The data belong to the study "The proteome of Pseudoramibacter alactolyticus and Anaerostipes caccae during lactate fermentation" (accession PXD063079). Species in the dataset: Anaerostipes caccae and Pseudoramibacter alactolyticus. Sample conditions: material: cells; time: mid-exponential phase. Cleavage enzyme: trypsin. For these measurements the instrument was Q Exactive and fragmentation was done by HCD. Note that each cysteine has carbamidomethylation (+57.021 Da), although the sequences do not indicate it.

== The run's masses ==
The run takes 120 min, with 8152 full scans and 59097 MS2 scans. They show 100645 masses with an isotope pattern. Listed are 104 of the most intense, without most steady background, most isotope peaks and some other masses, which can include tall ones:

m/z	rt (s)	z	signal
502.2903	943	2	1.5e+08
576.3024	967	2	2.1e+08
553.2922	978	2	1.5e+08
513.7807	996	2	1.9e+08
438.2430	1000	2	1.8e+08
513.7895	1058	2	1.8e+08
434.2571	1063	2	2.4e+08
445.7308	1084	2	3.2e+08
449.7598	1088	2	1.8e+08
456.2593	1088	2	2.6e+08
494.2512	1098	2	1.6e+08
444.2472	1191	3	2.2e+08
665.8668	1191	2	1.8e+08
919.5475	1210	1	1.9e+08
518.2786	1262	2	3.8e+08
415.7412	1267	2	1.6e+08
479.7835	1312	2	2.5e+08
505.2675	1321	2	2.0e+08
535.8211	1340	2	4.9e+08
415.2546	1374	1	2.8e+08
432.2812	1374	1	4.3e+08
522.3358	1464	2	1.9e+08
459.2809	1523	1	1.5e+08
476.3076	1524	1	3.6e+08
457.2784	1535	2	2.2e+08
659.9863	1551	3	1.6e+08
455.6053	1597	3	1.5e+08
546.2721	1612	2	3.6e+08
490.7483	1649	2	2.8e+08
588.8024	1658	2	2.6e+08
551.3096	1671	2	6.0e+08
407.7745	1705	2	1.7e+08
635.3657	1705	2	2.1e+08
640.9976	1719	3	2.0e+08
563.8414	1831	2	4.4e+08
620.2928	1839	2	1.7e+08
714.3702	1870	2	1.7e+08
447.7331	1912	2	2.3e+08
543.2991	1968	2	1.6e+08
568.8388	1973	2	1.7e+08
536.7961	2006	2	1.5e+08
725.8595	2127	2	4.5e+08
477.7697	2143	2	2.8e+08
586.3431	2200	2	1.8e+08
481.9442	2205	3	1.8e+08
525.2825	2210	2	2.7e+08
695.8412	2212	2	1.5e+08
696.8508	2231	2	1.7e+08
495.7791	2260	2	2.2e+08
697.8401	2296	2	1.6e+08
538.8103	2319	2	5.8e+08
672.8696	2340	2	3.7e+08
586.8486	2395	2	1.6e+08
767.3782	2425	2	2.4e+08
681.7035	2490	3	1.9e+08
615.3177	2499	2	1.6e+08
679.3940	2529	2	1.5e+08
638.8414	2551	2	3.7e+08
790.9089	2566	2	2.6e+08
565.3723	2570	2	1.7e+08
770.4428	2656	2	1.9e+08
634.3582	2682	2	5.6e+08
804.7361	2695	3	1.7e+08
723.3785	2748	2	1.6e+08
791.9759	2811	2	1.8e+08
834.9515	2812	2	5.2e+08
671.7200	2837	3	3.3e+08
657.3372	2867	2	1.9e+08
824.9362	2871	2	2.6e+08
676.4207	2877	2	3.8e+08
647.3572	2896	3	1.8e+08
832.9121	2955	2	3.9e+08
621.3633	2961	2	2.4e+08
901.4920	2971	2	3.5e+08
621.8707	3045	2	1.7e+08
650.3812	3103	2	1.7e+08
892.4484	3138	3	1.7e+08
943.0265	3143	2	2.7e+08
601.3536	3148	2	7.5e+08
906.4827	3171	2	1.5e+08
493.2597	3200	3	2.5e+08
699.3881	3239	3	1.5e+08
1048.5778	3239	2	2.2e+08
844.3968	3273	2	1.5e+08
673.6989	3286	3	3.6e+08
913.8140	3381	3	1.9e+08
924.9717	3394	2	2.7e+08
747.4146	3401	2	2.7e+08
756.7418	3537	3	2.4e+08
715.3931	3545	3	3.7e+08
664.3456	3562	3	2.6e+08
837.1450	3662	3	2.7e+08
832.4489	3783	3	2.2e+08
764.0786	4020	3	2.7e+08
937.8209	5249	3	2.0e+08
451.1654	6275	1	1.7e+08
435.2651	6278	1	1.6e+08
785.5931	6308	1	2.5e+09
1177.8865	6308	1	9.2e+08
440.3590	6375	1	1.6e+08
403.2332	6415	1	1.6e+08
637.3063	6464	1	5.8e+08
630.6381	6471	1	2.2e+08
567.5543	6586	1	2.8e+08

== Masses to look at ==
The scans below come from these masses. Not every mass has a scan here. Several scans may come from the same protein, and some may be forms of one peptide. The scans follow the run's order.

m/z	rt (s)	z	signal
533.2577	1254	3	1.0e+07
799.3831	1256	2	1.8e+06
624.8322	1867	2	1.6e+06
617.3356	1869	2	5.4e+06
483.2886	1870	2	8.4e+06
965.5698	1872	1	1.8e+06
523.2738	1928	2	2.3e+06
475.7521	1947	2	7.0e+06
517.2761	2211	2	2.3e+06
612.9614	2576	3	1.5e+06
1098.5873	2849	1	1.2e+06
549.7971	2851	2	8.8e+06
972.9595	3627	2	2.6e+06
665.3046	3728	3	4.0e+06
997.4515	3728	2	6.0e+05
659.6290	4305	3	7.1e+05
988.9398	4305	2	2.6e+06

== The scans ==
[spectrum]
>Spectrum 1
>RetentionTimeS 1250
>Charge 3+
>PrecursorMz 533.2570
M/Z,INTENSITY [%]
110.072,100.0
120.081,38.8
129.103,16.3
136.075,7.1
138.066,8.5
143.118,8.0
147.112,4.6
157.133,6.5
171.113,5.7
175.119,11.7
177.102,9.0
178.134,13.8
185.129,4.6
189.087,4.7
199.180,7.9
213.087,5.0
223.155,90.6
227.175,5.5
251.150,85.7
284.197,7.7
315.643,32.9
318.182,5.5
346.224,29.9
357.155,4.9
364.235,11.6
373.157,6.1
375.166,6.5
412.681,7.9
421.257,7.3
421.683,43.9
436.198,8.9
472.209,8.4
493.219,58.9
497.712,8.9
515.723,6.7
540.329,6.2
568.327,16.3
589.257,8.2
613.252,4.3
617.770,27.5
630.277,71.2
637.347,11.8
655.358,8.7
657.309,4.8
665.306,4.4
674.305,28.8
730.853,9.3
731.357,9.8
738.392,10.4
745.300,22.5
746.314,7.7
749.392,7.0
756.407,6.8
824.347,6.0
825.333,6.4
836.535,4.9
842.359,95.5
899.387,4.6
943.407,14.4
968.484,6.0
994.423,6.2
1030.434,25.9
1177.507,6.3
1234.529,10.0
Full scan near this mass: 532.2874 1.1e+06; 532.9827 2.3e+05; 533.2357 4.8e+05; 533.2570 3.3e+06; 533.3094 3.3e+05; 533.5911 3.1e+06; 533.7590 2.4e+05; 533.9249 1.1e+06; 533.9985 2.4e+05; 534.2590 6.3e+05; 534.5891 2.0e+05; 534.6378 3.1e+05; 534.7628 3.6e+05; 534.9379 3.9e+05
Suggested sequence: HLLGFSTPDHGTCR - 99%
Source protein: ABC transporter, ATP-binding protein (ANACAC_03753, B0MJE1, Anaerostipes caccae)
Peak annotations: 110.072 Imm-H, 120.081 Imm-F, 143.118 internal LG-CO, 171.113 internal LG, 175.119 y1+, 189.087 internal ST, 199.180 internal LL-CO, 213.087 internal PD, 223.155 a2+, 227.175 internal LL, 251.150 b2+, 284.197 internal LLG, 315.643 y5++, 318.182 internal LGF, 346.224 b3-H2O+, 364.235 b3+, 373.157 y6++, 412.681 y7-H2O++, 421.257 b4+, 421.683 y7++, 436.198 y3+, 472.209 y8++, 493.219 y4+, 515.723 y9++, 540.329 a5+, 568.327 b5+, 589.257 y10++, 613.252 y5-NH3+, 617.770 y11++, 630.277 y5+, 637.347 b6-H2O+, 655.358 b6+, 665.306 y12-H2O++, 674.305 y12++, 730.853 y13++, 731.357 y13++ 13C, 738.392 b7-H2O+, 745.300 y6+, 756.407 b7+, 824.347 y7-H2O+, 825.333 y7-NH3+, 842.359 y7+, 943.407 y8+, 968.484 b9+, 1030.434 y9+, 1177.507 y10+, 1234.529 y11+

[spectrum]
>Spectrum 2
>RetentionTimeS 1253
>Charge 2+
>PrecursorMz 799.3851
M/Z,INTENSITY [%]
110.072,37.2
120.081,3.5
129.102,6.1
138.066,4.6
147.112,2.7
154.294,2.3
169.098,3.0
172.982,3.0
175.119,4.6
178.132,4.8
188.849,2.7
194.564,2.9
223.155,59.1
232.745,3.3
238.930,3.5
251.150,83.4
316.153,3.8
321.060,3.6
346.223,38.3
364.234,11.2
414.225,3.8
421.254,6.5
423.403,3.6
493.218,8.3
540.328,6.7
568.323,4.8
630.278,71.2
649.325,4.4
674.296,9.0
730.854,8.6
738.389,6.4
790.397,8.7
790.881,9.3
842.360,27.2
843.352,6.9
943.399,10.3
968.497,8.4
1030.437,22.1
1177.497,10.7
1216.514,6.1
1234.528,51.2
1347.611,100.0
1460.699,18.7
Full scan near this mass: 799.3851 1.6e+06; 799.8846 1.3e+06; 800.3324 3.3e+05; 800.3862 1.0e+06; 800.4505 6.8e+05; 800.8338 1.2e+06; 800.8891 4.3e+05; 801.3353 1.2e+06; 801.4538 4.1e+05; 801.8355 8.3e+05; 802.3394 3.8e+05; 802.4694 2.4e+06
The same neutral mass as scan 1, at another charge and at about the same time. The peaks in common include that scan's y4+, y5+, y7+, y8+, y9+, y10+, y11+ and y13++.
Suggested sequence: HLLGFSTPDHGTCR - 99%
Source protein: ABC transporter, ATP-binding protein (ANACAC_03753, B0MJE1, Anaerostipes caccae)
Peak annotations: 110.072 Imm-H, 120.081 Imm-F, 175.119 y1+, 223.155 a2+, 251.150 b2+, 346.223 b3-H2O+, 364.234 b3+, 421.254 b4+, 493.218 y4+, 540.328 a5+, 568.323 b5+, 630.278 y5+, 730.854 y13++, 738.389 b7-H2O+, 842.360 y7+, 943.399 y8+, 1030.437 y9+, 1177.497 y10+, 1216.514 y11-H2O+, 1234.528 y11+, 1347.611 y12+, 1460.699 y13+

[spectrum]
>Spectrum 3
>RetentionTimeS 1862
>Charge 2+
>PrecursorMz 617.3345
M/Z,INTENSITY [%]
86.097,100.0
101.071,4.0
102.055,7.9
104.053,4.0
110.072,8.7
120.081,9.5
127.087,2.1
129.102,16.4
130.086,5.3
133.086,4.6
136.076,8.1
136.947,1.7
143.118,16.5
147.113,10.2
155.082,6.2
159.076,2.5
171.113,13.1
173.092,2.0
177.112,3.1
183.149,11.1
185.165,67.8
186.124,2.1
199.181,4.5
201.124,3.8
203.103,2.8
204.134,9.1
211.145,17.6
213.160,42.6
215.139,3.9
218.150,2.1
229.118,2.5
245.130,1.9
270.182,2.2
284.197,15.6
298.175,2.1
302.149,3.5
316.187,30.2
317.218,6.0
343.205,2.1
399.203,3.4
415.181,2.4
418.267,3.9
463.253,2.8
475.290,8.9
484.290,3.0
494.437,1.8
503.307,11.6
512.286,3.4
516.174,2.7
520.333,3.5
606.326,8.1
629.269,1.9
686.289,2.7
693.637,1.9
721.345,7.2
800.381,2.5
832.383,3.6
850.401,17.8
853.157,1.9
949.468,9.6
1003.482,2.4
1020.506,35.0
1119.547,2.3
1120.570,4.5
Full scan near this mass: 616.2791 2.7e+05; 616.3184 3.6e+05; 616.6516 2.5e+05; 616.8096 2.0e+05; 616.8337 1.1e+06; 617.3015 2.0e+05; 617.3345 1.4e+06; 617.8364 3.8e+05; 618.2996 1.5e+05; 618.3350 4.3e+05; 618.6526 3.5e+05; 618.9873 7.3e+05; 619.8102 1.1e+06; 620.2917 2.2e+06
Suggested sequence: IVAVEDMGTLGK selected as M+1 - 99%
Source protein: ABC transporter, ATP-binding protein (ANACAC_03753, B0MJE1, Anaerostipes caccae)
Peak annotations: 86.097 Imm-L/I, 102.055 Imm-E, 104.053 Imm-M, 129.102 y1-H2O+, 130.086 y1-NH3+, 143.118 internal VA-CO, 147.113 y1+, 159.076 internal GT, 171.113 internal VA, 185.165 a2+, 186.124 y2-H2O+, 201.124 internal VE-CO, 204.134 y2+, 213.160 b2+, 215.139 internal TL, 229.118 internal VE, 270.182 internal VAV, 284.197 b3+, 317.218 y3+, 415.181 internal AVED, 418.267 y4+, 475.290 y5+, 606.326 y6+, 721.345 y7+, 832.383 y8-H2O+, 850.401 y8+, 949.468 y9+, 1003.482 y10-NH3+, 1020.506 y10+

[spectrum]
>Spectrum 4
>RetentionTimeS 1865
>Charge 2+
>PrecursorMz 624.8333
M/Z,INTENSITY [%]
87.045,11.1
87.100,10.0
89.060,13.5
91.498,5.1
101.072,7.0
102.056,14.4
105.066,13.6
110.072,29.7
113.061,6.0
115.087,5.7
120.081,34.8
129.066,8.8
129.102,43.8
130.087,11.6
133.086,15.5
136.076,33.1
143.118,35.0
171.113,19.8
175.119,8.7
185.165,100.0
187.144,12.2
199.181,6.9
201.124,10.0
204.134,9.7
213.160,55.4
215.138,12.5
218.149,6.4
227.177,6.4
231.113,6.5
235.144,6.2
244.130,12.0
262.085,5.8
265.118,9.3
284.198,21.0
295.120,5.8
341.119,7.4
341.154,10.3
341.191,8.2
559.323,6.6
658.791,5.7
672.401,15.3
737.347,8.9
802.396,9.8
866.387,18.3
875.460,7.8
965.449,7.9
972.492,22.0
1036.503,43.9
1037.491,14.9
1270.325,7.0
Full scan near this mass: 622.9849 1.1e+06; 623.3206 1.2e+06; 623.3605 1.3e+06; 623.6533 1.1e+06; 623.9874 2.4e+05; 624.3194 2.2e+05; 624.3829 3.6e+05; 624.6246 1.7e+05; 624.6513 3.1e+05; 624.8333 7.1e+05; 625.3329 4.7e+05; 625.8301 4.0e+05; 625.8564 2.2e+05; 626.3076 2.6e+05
Suggested sequence: IVAVEDM(ox)GTLGK - 90%
Source protein: ABC transporter, ATP-binding protein (ANACAC_03753, B0MJE1, Anaerostipes caccae)
Peak annotations: 102.056 Imm-E, 129.102 y1-H2O+, 130.087 y1-NH3+, 185.165 a2+, 204.134 y2+, 213.160 b2+, 284.198 b3+, 737.347 y7+, 802.396 y8-CH4SO+, 866.387 y8+, 965.449 y9+, 1036.503 y10+

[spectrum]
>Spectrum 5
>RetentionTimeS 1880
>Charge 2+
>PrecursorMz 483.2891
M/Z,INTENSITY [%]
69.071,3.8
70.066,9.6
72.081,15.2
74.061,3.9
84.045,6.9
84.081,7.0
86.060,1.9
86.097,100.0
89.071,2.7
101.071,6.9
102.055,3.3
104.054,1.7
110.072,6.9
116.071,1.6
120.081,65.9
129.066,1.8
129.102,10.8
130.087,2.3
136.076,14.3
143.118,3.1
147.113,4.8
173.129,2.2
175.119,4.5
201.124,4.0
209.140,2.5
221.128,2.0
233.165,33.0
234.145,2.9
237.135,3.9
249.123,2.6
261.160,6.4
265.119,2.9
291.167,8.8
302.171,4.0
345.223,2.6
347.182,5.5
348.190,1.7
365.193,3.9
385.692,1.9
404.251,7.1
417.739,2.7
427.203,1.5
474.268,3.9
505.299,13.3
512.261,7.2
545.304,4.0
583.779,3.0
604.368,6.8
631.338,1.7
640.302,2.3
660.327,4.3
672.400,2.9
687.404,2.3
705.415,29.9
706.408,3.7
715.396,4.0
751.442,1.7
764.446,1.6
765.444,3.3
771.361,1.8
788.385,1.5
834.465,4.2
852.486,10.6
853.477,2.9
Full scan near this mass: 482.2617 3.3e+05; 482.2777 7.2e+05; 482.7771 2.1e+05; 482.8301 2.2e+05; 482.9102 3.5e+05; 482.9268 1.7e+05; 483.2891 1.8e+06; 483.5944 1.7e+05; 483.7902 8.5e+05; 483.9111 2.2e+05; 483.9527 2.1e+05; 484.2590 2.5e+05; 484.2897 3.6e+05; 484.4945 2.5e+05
Suggested sequence: IFTVTLGSK - 99%
Source protein: ABC transporter, ATP-binding protein (ANACAC_03753, B0MJE1, Anaerostipes caccae)
Peak annotations: 72.081 Imm-V, 74.061 Imm-T, 84.081 Imm-K-NH3, 86.097 Imm-L/I, 120.081 Imm-F, 129.102 y1-H2O+, 130.087 y1-NH3+, 147.113 y1+, 173.129 internal TV-CO, 201.124 internal TV, 221.128 internal FT-CO, 233.165 a2+, 234.145 y2+, 249.123 internal FT, 261.160 b2+, 291.167 y3+, 302.171 internal TVT, 348.190 internal FTV, 404.251 y4+, 417.739 y8-H2O++, 505.299 y5+, 604.368 y6+, 687.404 y7-H2O+, 705.415 y7+, 852.486 y8+

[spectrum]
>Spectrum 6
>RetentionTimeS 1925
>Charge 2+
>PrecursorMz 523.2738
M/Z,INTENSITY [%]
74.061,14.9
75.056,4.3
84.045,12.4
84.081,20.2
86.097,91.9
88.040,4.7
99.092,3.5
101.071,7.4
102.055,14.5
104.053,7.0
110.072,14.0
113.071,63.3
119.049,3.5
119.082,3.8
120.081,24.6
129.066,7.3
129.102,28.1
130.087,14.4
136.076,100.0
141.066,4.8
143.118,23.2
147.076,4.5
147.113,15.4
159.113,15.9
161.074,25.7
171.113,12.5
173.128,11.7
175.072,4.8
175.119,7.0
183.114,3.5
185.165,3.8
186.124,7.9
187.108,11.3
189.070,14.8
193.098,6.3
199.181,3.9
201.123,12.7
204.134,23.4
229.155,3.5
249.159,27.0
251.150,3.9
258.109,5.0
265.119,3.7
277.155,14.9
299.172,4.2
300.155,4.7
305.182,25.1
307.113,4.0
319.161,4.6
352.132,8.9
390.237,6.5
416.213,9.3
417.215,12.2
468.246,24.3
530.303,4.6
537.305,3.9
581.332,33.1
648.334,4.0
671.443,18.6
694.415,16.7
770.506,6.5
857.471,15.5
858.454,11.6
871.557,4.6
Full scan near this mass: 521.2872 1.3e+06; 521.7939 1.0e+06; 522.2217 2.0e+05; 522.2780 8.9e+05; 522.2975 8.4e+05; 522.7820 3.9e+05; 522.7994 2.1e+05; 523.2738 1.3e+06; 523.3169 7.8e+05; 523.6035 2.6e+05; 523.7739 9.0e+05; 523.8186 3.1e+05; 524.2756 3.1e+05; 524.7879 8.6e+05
Suggested sequence: GMYILYTGK - 99%
Source protein: YcxB-like C-terminal domain-containing protein (ANACAC_03270, B0MH33, Anaerostipes caccae)
Peak annotations: 74.061 Imm-T, 84.081 Imm-K-NH3, 86.097 Imm-L/I, 104.053 Imm-M, 129.102 y1-H2O+, 130.087 y1-NH3+, 136.076 Imm-Y, 147.113 y1+, 161.074 a2+, 186.124 y2-H2O+, 187.108 y2-NH3+, 189.070 b2+, 204.134 y2+, 249.159 internal YI-CO, 265.119 internal YT, 277.155 internal YI, 305.182 y3+, 352.132 b3+, 390.237 internal YIL, 468.246 y4+, 581.332 y5+, 694.415 y6+, 857.471 y7+

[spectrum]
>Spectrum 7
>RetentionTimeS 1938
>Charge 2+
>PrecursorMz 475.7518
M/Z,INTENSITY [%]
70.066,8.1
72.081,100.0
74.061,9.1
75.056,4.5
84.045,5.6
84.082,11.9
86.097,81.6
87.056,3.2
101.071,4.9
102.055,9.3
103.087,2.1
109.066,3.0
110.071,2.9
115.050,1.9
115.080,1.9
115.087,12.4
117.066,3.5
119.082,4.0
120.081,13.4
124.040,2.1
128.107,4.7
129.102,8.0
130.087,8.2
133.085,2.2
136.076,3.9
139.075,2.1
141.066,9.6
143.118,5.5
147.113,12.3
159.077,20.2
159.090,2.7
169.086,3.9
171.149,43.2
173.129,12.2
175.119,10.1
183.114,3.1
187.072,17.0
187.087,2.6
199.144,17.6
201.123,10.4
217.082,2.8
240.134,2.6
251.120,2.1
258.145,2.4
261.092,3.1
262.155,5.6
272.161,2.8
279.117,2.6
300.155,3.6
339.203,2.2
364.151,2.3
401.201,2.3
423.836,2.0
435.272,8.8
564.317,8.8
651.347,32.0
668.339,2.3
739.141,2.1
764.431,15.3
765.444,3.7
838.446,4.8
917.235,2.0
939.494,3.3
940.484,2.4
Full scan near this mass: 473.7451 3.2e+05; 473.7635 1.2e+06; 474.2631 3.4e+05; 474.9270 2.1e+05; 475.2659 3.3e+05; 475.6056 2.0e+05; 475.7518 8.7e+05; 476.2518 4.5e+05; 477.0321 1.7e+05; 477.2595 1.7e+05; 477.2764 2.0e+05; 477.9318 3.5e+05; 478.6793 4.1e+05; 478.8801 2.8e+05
Suggested sequence: GELSEFIR - 98%
Source protein: ABC transporter, ATP-binding protein (ANACAC_03753, B0MJE1, Anaerostipes caccae)
Peak annotations: 84.045 Imm-E-H2O, 86.097 Imm-L/I, 102.055 Imm-E, 120.081 Imm-F, 159.077 a2+, 175.119 y1+, 187.072 b2+, 272.161 a3+, 300.155 b3+, 364.151 internal SEF, 435.272 y3+, 564.317 y4+, 651.347 y5+, 764.431 y6+

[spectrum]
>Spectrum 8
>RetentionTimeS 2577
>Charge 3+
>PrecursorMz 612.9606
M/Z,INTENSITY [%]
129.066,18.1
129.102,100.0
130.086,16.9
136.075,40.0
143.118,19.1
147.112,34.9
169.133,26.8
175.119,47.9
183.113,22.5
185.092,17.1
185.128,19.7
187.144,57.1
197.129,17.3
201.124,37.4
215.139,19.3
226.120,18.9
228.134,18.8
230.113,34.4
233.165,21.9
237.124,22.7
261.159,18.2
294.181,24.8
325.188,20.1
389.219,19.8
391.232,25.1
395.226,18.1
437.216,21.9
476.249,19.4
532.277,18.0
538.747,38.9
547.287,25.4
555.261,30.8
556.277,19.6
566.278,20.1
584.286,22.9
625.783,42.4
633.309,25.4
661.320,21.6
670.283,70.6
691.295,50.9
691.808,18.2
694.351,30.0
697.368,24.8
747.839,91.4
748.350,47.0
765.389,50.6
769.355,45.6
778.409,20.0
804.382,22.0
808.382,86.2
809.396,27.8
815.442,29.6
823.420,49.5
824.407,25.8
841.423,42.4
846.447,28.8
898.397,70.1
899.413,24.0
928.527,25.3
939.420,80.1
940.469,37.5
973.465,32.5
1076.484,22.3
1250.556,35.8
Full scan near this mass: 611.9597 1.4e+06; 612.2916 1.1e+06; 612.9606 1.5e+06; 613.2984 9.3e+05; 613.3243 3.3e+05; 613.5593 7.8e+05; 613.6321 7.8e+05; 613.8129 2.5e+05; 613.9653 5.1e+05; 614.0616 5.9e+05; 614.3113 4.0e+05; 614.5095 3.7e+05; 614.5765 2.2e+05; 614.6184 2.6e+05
Suggested sequence: GATILMSSHMFEEVER - 99%
Source protein: ABC transporter, ATP-binding protein (ANACAC_03753, B0MJE1, Anaerostipes caccae)
Peak annotations: 129.066 b2+, 175.119 y1+, 230.113 b3+, 325.188 b4-H2O+, 532.277 y4+, 538.747 y8++, 625.783 y10++, 661.320 y5+, 691.295 y11++, 747.839 y12++, 804.382 y13++, 808.382 y6+, 939.420 y7+, 1076.484 y8+, 1250.556 y10+

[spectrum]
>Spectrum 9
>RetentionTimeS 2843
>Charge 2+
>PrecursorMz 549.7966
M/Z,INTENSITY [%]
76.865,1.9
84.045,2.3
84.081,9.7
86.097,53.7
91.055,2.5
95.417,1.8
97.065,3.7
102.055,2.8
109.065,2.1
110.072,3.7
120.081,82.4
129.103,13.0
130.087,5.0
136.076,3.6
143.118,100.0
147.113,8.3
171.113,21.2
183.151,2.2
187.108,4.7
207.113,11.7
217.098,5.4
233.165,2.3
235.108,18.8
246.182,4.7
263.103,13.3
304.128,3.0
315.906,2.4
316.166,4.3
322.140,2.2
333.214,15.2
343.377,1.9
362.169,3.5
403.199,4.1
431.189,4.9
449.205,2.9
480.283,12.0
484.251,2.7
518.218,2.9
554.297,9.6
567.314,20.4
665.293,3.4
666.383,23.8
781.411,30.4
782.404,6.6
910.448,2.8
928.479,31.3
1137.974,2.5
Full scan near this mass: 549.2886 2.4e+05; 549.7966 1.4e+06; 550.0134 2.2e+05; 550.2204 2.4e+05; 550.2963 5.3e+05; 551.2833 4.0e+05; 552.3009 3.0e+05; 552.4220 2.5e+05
Suggested sequence: GIFDVSFSVK - 99%
Source protein: ABC transporter, ATP-binding protein (ANACAC_03753, B0MJE1, Anaerostipes caccae)
Peak annotations: 84.081 Imm-K-NH3, 86.097 Imm-L/I, 120.081 Imm-F, 129.103 y1-H2O+, 130.087 y1-NH3+, 143.118 a2+, 147.113 y1+, 171.113 b2+, 187.108 internal VS, 207.113 internal SF-CO, 217.098 internal SF-H2O, 235.108 internal SF, 246.182 y2+, 263.103 internal FD, 304.128 internal SFS-H2O, 322.140 internal SFS, 333.214 y3+, 362.169 internal FDV, 449.205 internal FDVS, 480.283 y4+, 567.314 y5+, 666.383 y6+, 781.411 y7+, 928.479 y8+

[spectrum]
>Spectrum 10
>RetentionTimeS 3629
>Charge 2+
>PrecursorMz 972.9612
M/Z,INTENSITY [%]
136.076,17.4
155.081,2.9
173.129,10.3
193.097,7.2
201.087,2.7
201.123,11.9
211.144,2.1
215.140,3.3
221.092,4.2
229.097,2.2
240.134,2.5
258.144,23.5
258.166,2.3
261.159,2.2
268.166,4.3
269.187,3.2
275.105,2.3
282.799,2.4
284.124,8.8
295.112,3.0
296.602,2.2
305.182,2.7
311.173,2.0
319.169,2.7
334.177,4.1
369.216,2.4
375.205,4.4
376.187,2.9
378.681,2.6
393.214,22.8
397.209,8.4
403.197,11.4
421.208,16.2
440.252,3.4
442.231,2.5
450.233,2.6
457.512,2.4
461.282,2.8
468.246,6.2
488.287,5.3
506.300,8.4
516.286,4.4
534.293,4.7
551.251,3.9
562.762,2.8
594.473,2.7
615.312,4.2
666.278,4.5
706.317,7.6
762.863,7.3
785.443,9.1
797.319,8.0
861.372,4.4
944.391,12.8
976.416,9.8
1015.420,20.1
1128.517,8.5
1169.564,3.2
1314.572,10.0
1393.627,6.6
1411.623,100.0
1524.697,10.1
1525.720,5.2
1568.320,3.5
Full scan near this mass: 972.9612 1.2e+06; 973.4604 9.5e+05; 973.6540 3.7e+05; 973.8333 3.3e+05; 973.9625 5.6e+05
Suggested sequence: SLGYLPGEIAFMDDMTGK - 99%
Source protein: ABC transporter, ATP-binding protein (ANACAC_03753, B0MJE1, Anaerostipes caccae)
Peak annotations: 136.076 Imm-Y, 155.081 internal PG, 173.129 a2+, 193.097 internal GY-CO, 201.123 b2+, 211.144 internal LP, 221.092 internal GY, 240.134 b3-H2O+, 258.144 b3+, 268.166 internal LPG, 284.124 internal PGE, 305.182 y3+, 334.177 internal LGY, 393.214 a4+, 397.209 internal LPGE, 403.197 b4-H2O+, 421.208 b4+, 468.246 internal PGEIA, 506.300 a5+, 516.286 b5-H2O+, 534.293 b5+, 551.251 y5+, 615.312 internal PGEIAF, 666.278 y6+, 706.317 y13++, 762.863 y14++, 797.319 y7+, 944.391 y8+, 1015.420 y9+, 1128.517 y10+, 1314.572 y12+, 1393.627 y13-H2O+, 1411.623 y13+, 1524.697 y14+

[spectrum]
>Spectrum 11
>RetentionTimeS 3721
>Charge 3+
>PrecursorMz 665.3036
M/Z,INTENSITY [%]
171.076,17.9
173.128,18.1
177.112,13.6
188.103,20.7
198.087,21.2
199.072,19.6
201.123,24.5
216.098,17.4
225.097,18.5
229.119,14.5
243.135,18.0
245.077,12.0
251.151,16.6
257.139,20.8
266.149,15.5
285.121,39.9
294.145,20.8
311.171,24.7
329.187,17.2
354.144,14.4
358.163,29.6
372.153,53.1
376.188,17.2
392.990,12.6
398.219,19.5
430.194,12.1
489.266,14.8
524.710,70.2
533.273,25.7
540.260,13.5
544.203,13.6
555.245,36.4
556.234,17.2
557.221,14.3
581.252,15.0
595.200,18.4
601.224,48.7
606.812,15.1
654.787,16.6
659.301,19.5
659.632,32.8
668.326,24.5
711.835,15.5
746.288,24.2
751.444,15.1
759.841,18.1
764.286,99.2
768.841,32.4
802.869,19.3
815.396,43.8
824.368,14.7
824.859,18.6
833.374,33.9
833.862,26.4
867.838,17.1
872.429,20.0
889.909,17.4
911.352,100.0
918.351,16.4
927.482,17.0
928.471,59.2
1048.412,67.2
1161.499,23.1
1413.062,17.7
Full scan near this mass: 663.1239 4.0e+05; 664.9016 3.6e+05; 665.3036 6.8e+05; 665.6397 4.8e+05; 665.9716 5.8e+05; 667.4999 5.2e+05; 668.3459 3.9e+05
Suggested sequence: QSLEDLFLHFYGGDSHE - 99%
Source protein: ABC transporter, ATP-binding protein (ANACAC_03753, B0MJE1, Anaerostipes caccae)
Peak annotations: 173.128 internal SL-CO, 188.103 a2+, 198.087 b2-H2O+, 199.072 b2-NH3+, 201.123 internal SL, 216.098 b2+, 225.097 internal SH, 229.119 internal DL, 243.135 internal LE, 245.077 internal ED, 251.151 internal LH, 285.121 y2+, 311.171 b3-H2O+, 329.187 b3+, 354.144 y3-H2O+, 358.163 internal LED, 372.153 y3+, 376.188 internal DLF, 398.219 internal FLH, 524.710 y9++, 533.273 b9-H2O++, 544.203 y5+, 555.245 b5-H2O+, 556.234 b5-NH3+, 581.252 y10++, 601.224 y6+, 606.812 b10-H2O++, 654.787 y11++, 659.301 prec-H2O+++, 659.632 prec-NH3+++, 668.326 b6-H2O+, 759.841 y13-H2O++, 764.286 y7+, 768.841 y13++, 802.869 b14-H2O++, 815.396 b7-H2O+, 824.368 y14-H2O++, 833.374 y14++, 889.909 y15++, 911.352 y8+, 928.471 b8-H2O+, 1048.412 y9+, 1161.499 y10+

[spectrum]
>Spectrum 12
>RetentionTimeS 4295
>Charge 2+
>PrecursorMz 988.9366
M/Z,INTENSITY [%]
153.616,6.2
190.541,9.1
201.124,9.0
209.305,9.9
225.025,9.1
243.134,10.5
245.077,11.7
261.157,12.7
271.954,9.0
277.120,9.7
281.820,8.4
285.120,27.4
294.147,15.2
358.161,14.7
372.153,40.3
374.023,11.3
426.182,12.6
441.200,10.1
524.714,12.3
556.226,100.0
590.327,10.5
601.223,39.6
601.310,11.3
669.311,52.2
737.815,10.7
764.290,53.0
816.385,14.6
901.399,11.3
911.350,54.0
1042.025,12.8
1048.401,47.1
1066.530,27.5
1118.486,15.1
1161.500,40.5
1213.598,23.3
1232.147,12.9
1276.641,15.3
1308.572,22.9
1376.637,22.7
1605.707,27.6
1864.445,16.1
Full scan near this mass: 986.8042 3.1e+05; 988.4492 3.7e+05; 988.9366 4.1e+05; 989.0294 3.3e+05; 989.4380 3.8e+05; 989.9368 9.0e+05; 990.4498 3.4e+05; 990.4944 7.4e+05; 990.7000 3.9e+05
Against scan 11, the neutral mass is about 17.03 Da lighter. Shared peaks include scan 11's y2+, y3+, y6+, y7+, y8+, y9+, y9++ and y10+.
Suggested sequence: (pyro)-QSLEDLFLHFYGGDSHE - 99%
Source protein: ABC transporter, ATP-binding protein (ANACAC_03753, B0MJE1, Anaerostipes caccae)
Peak annotations: 201.124 internal SL, 243.134 internal LE, 245.077 internal ED, 285.120 y2+, 294.147 b3-H2O+, 358.161 internal LED, 372.153 y3+, 441.200 b4+, 524.714 y9++, 556.226 b5+, 601.223 y6+, 669.311 b6+, 764.290 y7+, 816.385 b7+, 911.350 y8+, 1048.401 y9+, 1066.530 b9+, 1161.500 y10+, 1213.598 b10+, 1308.572 y11+, 1376.637 b11+, 1605.707 b14+

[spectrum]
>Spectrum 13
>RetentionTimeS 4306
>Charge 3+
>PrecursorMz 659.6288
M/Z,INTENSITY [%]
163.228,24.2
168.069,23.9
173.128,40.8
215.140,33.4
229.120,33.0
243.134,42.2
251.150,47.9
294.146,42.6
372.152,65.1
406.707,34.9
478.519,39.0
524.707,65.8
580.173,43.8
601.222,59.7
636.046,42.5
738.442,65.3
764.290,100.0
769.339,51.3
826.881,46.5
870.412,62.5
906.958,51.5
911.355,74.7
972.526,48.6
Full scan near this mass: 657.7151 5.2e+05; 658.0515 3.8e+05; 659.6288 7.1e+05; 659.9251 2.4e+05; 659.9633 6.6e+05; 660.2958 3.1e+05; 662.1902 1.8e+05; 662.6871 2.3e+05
Same neutral mass as scan 12, in a different charge state and at about the same time. Recurring here: scan 12's y3+, y6+, y7+, y8+ and y9++.
Suggested sequence: (pyro)-QSLEDLFLHFYGGDSHE - 90%
Source protein: ABC transporter, ATP-binding protein (ANACAC_03753, B0MJE1, Anaerostipes caccae)
Peak annotations: 294.146 b3-H2O+, 372.152 y3+, 524.707 y9++, 601.222 y6+, 764.290 y7+, 911.355 y8+

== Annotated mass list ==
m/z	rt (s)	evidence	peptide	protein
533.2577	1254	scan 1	HLLGFSTPDHGTCR	ABC transporter, ATP-binding protein (B0MJE1)
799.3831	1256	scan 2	HLLGFSTPDHGTCR	ABC transporter, ATP-binding protein (B0MJE1)
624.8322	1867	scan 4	IVAVEDM(ox)GTLGK	ABC transporter, ATP-binding protein (B0MJE1)
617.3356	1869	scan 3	IVAVEDMGTLGK selected as M+1	ABC transporter, ATP-binding protein (B0MJE1)
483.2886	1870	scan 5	IFTVTLGSK	ABC transporter, ATP-binding protein (B0MJE1)
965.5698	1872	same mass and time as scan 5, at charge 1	IFTVTLGSK	ABC transporter, ATP-binding protein (B0MJE1)
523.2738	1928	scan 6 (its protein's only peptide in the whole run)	GMYILYTGK	YcxB-like C-terminal domain-containing protein (B0MH33) (rests on one peptide)
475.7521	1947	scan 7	GELSEFIR	ABC transporter, ATP-binding protein (B0MJE1)
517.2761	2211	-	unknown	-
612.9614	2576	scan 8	GATILMSSHMFEEVER	ABC transporter, ATP-binding protein (B0MJE1)
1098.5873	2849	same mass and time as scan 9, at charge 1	GIFDVSFSVK	ABC transporter, ATP-binding protein (B0MJE1)
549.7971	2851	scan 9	GIFDVSFSVK	ABC transporter, ATP-binding protein (B0MJE1)
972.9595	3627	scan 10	SLGYLPGEIAFMDDMTGK	ABC transporter, ATP-binding protein (B0MJE1)
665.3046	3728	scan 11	QSLEDLFLHFYGGDSHE	ABC transporter, ATP-binding protein (B0MJE1)
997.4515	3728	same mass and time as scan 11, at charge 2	QSLEDLFLHFYGGDSHE	ABC transporter, ATP-binding protein (B0MJE1)
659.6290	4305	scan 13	(pyro)-QSLEDLFLHFYGGDSHE	ABC transporter, ATP-binding protein (B0MJE1)
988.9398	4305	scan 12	(pyro)-QSLEDLFLHFYGGDSHE	ABC transporter, ATP-binding protein (B0MJE1)

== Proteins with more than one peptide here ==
- Scans 1, 2, 3, 4, 5, 7, 8, 9, 10, 11, 12 and 13: 8 peptides of ABC transporter, ATP-binding protein (ANACAC_03753, B0MJE1, Anaerostipes caccae). These scans cover residues 18-27, 48-61, 77-94, 179-194, 207-218, 223-231, 258-265 and 280-296 of its 296 residues.